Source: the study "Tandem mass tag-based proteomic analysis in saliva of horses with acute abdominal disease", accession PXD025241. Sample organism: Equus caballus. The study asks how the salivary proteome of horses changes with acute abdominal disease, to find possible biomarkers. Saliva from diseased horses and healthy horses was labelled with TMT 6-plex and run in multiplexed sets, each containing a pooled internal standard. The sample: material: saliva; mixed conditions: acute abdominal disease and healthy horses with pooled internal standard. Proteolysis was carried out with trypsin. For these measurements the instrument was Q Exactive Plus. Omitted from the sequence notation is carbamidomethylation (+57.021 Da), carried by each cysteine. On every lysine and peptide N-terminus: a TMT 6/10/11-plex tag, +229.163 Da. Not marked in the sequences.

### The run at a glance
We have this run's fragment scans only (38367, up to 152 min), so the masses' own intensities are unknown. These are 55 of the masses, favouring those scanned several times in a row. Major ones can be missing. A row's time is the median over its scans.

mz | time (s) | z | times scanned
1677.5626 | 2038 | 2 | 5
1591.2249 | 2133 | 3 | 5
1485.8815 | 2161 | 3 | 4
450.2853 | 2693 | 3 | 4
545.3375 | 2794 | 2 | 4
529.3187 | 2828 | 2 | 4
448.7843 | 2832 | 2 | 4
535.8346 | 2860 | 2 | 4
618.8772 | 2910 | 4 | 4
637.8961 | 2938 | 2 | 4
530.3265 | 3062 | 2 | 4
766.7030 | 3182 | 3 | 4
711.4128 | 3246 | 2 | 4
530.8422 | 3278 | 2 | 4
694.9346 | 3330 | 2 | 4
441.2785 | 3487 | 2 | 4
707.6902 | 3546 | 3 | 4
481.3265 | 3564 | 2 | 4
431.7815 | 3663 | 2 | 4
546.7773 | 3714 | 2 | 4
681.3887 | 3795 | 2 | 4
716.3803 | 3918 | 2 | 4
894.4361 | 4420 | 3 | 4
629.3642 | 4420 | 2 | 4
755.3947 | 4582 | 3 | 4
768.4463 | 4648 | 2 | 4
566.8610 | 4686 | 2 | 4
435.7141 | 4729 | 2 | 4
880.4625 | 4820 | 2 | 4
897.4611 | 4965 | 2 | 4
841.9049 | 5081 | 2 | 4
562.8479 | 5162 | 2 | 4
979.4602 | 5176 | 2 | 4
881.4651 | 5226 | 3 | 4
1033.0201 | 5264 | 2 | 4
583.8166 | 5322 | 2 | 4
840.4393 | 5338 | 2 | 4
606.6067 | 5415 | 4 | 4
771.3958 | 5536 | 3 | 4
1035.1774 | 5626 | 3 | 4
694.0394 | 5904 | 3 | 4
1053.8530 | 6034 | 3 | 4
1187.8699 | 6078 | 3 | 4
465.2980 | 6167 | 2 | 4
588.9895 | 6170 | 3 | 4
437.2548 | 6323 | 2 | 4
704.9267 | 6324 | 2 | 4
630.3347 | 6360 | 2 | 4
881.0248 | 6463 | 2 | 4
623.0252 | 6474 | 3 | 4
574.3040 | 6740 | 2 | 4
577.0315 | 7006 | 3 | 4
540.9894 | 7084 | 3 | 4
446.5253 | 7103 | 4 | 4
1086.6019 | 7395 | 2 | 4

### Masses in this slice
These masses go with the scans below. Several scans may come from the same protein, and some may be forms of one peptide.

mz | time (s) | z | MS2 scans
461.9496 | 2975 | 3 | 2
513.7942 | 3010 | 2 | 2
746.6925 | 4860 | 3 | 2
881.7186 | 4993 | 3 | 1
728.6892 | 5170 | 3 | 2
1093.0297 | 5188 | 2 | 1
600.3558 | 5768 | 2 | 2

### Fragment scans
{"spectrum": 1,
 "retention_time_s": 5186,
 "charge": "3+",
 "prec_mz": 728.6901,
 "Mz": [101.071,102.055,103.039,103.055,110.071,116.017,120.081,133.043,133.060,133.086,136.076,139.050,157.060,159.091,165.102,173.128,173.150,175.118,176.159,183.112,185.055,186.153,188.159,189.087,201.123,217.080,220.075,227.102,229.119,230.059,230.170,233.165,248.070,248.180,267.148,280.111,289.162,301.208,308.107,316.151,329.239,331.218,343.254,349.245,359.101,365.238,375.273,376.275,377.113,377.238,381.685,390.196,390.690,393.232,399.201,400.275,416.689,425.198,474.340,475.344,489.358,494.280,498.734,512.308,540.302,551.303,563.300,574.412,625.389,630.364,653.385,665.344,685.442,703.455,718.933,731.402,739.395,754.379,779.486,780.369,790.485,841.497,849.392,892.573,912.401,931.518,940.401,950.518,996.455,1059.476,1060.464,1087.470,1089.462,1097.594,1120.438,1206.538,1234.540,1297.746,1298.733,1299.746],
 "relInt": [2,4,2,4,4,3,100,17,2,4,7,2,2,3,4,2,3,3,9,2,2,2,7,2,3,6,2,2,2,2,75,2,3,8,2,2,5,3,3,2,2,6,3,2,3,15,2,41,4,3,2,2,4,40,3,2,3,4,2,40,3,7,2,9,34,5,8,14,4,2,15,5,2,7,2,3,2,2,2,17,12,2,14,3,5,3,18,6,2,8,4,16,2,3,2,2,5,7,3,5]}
Plausible peptides:
#1 TYGNDCFFCSEVVK, 99%
Fragment ions: 102.055 immonium E; 120.081 immonium F; 133.043 immonium C(cam); 136.076 immonium Y; 189.087 internal-SE-CO; 201.123 internal-EV-CO; 217.080 internal-SE; 220.075 internal-CS-CO; 229.119 internal-EV; 230.059 internal-CS-H2O; 230.170 cleaved tag; 248.070 internal-CS; 280.111 internal-CF-CO; 308.107 internal-CF; 316.151 internal-SEV; 331.218 b1; 359.101 internal-CSE-H2O; 376.275 y1; 377.113 internal-CSE; 475.344 y2; 494.280 b2; 551.303 b3; 574.412 y3; 665.344 b4; 685.442 y4-H2O; 703.455 y4; 780.369 b5; 790.485 y5; 912.401 a6; 940.401 b6; 950.518 y6; 1059.476 a7; 1087.470 b7; 1097.594 y7; 1206.538 a8; 1234.540 b8

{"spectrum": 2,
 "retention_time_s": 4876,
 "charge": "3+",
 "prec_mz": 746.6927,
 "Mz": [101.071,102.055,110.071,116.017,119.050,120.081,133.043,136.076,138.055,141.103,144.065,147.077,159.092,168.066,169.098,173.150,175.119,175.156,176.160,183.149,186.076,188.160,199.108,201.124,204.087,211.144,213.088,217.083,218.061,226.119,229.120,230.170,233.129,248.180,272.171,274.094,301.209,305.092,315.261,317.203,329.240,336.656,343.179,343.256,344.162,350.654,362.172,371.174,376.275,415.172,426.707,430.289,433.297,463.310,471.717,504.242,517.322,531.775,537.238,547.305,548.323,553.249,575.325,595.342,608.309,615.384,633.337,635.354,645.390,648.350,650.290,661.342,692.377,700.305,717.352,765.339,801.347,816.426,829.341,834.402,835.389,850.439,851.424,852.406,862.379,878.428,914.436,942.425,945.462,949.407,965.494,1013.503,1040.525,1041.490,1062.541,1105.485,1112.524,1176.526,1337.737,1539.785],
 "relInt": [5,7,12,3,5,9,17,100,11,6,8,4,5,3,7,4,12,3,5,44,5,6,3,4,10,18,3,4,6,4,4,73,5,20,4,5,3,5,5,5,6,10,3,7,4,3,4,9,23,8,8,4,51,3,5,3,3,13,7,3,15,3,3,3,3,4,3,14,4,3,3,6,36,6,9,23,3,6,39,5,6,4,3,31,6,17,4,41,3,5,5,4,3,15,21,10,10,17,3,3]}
Plausible peptides:
#1 M[Oxidation]CYEIYAPICGSDGK, 99%
Fragment ions: 102.055 immonium E; 133.043 immonium C(cam); 136.076 immonium Y; 141.103 internal-AP-CO; 169.098 internal-AP; 183.149 internal-PI-CO; 211.144 internal-PI; 218.061 internal-CG; 230.170 cleaved tag; 305.092 internal-CGS; 371.174 internal-PIC; 376.275 y1; 426.707 y6 2+; 433.297 y2; 531.775 y8 2+; 537.238 b2; 548.323 y3; 635.354 y4; 692.377 y5; 700.305 b3; 765.339 b4-CH4SO; 801.347 a4; 829.341 b4; 834.402 y6-H2O; 851.424 y13 2+; 852.406 y6; 878.428 b5-CH4SO; 914.436 a5; 942.425 b5; 965.494 y7; 1041.490 b6-CH4SO; 1062.541 y8; 1105.485 b6; 1112.524 b7-CH4SO; 1176.526 b7

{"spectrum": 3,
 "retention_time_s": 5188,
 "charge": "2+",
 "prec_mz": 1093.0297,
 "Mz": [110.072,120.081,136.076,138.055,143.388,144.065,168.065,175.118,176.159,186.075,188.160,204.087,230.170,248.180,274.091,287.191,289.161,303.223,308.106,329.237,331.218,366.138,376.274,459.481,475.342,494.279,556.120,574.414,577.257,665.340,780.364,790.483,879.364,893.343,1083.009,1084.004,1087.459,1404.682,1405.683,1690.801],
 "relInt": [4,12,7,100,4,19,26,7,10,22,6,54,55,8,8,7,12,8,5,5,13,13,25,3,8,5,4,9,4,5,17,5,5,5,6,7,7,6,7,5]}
Plausible peptides:
#1 TYGNDCFFCSEVVK as its M+1 isotope, 99%
Fragment ions: 120.081 immonium F; 136.076 immonium Y; 230.170 cleaved tag; 303.223 a1; 331.218 b1; 376.274 y1; 475.342 y2; 494.279 b2; 574.414 y3; 665.340 b4; 780.364 b5; 790.483 y5; 1084.004 parent-NH3 2+; 1087.459 b7; 1404.682 y9; 1405.683 y9 iso1; 1690.801 y12

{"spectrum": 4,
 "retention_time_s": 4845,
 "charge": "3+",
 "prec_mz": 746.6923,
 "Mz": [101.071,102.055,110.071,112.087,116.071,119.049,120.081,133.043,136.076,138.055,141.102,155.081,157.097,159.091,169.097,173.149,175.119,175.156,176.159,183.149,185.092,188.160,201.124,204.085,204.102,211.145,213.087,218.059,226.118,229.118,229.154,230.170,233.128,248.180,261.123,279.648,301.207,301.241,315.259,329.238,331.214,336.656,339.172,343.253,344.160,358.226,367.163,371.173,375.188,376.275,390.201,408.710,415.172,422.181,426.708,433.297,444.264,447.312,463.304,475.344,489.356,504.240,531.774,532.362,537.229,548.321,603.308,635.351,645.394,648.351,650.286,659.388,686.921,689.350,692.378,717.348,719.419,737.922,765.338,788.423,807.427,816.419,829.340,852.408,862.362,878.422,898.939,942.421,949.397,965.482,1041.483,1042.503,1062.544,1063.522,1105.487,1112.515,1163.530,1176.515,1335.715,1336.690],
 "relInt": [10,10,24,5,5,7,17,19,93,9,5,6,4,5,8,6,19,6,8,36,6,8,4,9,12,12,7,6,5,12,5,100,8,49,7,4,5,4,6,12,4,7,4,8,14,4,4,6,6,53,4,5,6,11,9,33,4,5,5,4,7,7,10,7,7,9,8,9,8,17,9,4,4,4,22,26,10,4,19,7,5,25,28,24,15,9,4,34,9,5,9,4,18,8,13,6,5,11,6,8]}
The same precursor as scan 2. Recurring here: that scan's y3, y4, y5, y6, y6 2+, y7, y8 and y8 2+.
Plausible peptides:
#1 M[Oxidation]CYEIYAPICGSDGK, 99%
Fragment ions: 102.055 immonium E; 133.043 immonium C(cam); 136.076 immonium Y; 230.170 cleaved tag; 371.173 internal-PIC; 376.275 y1; 426.708 y6 2+; 433.297 y2; 531.774 y8 2+; 537.229 b2; 548.321 y3; 635.351 y4; 692.378 y5; 765.338 b4-CH4SO; 829.340 b4; 852.408 y6; 878.422 b5-CH4SO; 942.421 b5; 965.482 y7; 1041.483 b6-CH4SO; 1062.544 y8; 1105.487 b6; 1176.515 b7

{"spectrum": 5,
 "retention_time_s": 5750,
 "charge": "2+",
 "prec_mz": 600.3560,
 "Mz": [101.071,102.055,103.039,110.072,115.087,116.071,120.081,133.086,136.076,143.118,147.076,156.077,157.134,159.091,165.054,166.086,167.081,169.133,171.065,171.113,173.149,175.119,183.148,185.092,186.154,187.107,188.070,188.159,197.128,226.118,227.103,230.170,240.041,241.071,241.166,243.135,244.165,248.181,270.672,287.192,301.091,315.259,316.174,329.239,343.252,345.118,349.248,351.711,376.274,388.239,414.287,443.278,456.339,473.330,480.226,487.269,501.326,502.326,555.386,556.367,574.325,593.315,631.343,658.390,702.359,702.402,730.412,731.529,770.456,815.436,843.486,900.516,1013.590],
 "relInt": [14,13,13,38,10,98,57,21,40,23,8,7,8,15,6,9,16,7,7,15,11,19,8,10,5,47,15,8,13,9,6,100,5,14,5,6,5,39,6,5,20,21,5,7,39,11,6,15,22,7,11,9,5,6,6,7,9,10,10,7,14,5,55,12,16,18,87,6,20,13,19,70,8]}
Plausible peptides:
#1 LACGVIGIAP, 99%
Fragment ions: 116.071 y1; 187.107 y2; 230.170 cleaved tag; 315.259 a1; 343.252 b1; 414.287 b2; 574.325 b3; 631.343 b4; 730.412 b5; 843.486 b6; 900.516 b7; 1013.590 b8

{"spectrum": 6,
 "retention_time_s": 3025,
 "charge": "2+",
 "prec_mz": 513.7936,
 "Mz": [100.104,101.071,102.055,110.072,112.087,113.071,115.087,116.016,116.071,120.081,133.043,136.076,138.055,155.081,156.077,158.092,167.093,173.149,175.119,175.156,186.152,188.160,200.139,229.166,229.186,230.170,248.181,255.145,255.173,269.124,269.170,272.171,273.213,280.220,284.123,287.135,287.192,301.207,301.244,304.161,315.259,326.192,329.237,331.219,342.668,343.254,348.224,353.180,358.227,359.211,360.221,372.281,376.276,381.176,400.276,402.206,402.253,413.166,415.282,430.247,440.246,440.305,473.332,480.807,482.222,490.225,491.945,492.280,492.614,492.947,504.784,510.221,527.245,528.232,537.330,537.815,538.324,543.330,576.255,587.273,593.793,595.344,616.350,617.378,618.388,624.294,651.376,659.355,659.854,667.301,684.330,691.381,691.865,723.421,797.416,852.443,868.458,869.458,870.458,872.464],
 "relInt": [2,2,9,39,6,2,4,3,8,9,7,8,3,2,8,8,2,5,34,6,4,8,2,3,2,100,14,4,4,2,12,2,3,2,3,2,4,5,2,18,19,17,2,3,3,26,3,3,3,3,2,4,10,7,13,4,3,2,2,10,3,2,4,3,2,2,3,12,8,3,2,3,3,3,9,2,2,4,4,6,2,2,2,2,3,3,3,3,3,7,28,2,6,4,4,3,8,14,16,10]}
Plausible peptides:
#1 LPPGEER, 95%
Fragment ions: 102.055 immonium E; 112.087 immonium R-NH3; 158.092 y1-NH3; 175.119 y1; 230.170 cleaved tag; 284.123 internal-PGE; 287.135 y2-NH3; 304.161 y2; 315.259 a1; 342.668 y6 2+; 343.254 b1; 381.176 internal-PPGE; 413.166 internal-PGEE; 440.305 b2; 490.225 y4; 504.784 parent-H2O 2+; 510.221 internal-PPGEE; 587.273 y5; 667.301 y6-NH3; 684.330 y6; 723.421 b5

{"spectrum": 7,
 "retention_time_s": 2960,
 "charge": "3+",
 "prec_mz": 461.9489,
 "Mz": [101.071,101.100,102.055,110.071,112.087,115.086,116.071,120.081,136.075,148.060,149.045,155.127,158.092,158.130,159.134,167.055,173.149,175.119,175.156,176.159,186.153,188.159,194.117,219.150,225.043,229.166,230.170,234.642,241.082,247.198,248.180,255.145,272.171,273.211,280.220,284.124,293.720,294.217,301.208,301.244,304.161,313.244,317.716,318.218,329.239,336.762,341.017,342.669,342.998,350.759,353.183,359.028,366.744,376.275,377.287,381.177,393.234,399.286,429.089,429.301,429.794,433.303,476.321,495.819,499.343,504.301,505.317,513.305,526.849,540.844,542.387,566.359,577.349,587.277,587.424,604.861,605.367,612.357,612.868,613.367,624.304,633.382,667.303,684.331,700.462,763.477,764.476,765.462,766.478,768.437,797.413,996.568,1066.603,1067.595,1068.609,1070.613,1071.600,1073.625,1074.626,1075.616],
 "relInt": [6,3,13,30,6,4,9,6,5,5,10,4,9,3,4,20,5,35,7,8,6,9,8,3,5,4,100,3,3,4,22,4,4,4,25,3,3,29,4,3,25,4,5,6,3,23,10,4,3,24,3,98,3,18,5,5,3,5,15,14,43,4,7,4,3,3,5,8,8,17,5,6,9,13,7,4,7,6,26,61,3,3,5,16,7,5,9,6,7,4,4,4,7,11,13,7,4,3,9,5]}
Compared with scan 6, this peptide measures about 357.25 Da heavier. Recurring here: scan 6's y1, y2, y5, y6 and y6 2+.
Plausible peptides:
#1 KLPPGEER, 95%
Fragment ions: 102.055 immonium E; 112.087 immonium R-NH3; 158.092 y1-NH3; 175.119 y1; 230.170 cleaved tag; 294.217 b1 2+; 304.161 y2; 342.669 y6 2+; 350.759 b2 2+; 399.286 b3 2+; 476.321 b5 2+; 540.844 b6 2+; 587.277 y5; 587.424 b1; 605.367 b7 2+; 667.303 y6-NH3; 684.331 y6; 797.413 y7

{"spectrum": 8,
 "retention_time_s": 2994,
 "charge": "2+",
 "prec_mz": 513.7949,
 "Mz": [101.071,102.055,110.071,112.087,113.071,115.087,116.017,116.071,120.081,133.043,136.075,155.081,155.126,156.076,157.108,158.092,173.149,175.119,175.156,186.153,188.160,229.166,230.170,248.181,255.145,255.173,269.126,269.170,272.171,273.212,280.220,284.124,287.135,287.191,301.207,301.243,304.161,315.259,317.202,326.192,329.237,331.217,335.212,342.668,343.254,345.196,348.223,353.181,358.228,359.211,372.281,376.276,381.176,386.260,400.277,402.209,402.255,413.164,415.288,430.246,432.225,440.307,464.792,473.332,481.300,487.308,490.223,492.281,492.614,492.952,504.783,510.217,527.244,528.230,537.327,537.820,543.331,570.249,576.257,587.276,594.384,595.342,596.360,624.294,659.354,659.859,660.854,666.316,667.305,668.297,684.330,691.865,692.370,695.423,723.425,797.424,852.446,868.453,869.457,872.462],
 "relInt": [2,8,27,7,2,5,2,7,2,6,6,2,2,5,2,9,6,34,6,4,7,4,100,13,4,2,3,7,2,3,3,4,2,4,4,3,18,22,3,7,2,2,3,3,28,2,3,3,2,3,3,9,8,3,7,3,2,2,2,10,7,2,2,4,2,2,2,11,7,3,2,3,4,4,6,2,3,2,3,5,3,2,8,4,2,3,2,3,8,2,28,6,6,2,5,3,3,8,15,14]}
Same precursor as scan 6. Recurring here: that scan's b2, b5, y1, y2, y4, y5, y6 and y6 2+.
Plausible peptides:
#1 LPPGEER, 99%
Fragment ions: 102.055 immonium E; 112.087 immonium R-NH3; 157.108 y1-H2O; 158.092 y1-NH3; 175.119 y1; 230.170 cleaved tag; 284.124 internal-PGE; 287.135 y2-NH3; 304.161 y2; 315.259 a1; 342.668 y6 2+; 343.254 b1; 381.176 internal-PPGE; 413.164 internal-PGEE; 440.307 b2; 490.223 y4; 504.783 parent-H2O 2+; 510.217 internal-PPGEE; 570.249 y5-NH3; 587.276 y5; 594.384 b4; 666.316 y6-H2O; 667.305 y6-NH3; 684.330 y6; 695.423 a5; 723.425 b5

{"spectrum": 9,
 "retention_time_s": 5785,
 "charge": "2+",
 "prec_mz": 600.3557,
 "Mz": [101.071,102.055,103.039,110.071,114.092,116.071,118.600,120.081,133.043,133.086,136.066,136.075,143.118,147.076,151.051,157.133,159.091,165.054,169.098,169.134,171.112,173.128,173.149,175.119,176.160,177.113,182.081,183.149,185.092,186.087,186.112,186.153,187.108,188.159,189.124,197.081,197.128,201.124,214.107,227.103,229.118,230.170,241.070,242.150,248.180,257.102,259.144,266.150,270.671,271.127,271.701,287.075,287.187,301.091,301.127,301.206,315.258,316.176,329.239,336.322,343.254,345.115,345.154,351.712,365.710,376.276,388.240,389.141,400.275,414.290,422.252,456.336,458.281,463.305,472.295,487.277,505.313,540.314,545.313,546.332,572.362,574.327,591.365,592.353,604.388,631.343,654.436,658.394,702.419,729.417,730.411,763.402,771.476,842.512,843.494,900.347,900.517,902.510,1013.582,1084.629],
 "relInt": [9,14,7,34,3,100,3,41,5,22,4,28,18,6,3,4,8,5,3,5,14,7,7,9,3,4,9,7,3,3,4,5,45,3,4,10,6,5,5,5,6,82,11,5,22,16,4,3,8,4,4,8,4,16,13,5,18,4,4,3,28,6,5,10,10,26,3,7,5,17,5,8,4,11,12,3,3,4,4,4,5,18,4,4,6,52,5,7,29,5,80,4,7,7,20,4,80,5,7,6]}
Same precursor as scan 5. Recurring here: that scan's b2, b3, b4, b5, b6, b7, y1 and y2.
Plausible peptides:
#1 LACGVIGIAP, 99%
Fragment ions: 116.071 y1; 133.043 immonium C(cam); 169.098 y2-H2O; 187.108 y2; 230.170 cleaved tag; 242.150 internal-GIA; 315.258 a1; 343.254 b1; 414.290 b2; 546.332 a3; 574.327 b3; 631.343 b4; 702.419 a5; 730.411 b5; 843.494 b6; 900.517 b7; 1084.629 b9

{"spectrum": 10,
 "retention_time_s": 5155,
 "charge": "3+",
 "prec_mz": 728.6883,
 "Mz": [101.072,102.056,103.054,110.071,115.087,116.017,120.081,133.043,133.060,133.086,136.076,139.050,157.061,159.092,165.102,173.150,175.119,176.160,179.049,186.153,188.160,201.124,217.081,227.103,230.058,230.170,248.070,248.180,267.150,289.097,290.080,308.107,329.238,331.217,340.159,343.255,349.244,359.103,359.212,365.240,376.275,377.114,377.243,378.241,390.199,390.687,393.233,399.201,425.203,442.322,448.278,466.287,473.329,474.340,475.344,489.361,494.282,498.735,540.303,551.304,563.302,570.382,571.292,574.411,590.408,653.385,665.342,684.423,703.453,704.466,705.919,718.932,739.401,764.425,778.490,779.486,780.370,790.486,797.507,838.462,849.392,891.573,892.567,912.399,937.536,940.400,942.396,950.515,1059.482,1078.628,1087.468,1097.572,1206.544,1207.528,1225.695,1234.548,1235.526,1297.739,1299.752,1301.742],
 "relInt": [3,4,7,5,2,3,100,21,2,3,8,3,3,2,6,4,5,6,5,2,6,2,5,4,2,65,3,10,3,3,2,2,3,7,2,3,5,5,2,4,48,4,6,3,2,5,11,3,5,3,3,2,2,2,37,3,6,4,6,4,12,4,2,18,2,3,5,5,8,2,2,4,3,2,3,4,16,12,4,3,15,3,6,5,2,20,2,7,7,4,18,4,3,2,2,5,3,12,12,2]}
Same precursor as scan 1. Recurring here: scan 1's b7, b8, y1, y2, y3, y4, y5 and y6.
Plausible peptides:
#1 TYGNDCFFCSEVVK, 99%
Fragment ions: 102.056 immonium E; 120.081 immonium F; 133.043 immonium C(cam); 136.076 immonium Y; 217.081 internal-SE; 230.058 internal-CS-H2O; 230.170 cleaved tag; 248.070 internal-CS; 308.107 internal-CF; 331.217 b1; 359.103 internal-CSE-H2O; 376.275 y1; 377.114 internal-CSE; 466.287 a2; 475.344 y2; 494.282 b2; 551.304 b3; 574.411 y3; 665.342 b4; 703.453 y4; 780.370 b5; 790.486 y5; 940.400 b6; 950.515 y6; 1087.468 b7; 1206.544 a8; 1234.548 b8

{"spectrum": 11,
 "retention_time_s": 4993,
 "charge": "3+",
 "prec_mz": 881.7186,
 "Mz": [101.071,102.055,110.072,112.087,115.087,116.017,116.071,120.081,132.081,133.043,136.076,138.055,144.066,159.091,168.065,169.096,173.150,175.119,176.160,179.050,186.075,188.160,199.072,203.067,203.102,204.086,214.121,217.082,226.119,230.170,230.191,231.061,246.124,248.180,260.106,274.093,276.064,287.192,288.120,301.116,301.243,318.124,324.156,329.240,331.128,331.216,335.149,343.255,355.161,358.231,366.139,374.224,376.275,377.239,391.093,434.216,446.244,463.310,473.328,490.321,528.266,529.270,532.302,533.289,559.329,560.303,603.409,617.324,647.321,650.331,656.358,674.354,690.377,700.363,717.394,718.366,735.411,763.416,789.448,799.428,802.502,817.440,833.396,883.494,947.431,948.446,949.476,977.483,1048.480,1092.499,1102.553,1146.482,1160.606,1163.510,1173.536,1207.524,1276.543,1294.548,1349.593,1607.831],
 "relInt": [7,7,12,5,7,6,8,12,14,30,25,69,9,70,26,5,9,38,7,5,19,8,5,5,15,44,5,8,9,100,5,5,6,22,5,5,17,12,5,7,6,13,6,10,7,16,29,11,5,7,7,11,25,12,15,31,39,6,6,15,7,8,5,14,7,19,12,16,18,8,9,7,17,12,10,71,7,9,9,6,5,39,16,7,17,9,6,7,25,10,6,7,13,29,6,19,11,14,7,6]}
Plausible peptides:
#1 GSWGTVCDDSWDTNDANVVCR, 75%
#2 anything else, 25%
Fragment ions: 112.087 immonium R-NH3; 133.043 immonium C(cam); 159.091 immonium W; 175.119 y1; 230.170 cleaved tag; 287.192 b1; 301.116 internal-NDA; 318.124 y2-NH3; 335.149 y2; 374.224 b2; 391.093 internal-CDD; 434.216 y3; 532.302 a3; 533.289 y4; 560.303 b3; 617.324 b4; 647.321 y5; 690.377 a5; 700.363 b5-H2O; 718.366 b5; 789.448 a6; 799.428 b6-H2O; 817.440 b6; 833.396 y7; 947.431 y8; 949.476 a7; 977.483 b7; 1048.480 y9; 1092.499 b8; 1146.482 y10-NH3; 1163.510 y10; 1207.524 b9; 1276.543 b10-H2O; 1294.548 b10; 1349.593 y11

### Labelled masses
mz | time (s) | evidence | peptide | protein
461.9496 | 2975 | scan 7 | KLPPGEER | SPINK9
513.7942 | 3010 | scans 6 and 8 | LPPGEER | SPINK9
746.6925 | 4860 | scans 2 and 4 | M[Oxidation]CYEIYAPICGSDGK | SPINK9
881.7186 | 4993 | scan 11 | GSWGTVCDDSWDTNDANVVCR (uncertain) | -
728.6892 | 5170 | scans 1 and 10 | TYGNDCFFCSEVVK | SPINK9
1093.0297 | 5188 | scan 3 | TYGNDCFFCSEVVK as its M+1 isotope | SPINK9
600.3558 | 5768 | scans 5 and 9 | LACGVIGIAP | SOD1

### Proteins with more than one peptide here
- Scans 1, 2, 3, 4, 6, 7, 8 and 10: 4 peptides of Serine peptidase inhibitor Kazal type 9 (SPINK9, A0A3Q2GVS1). These scans cover residues 37-73 of its 86 residues.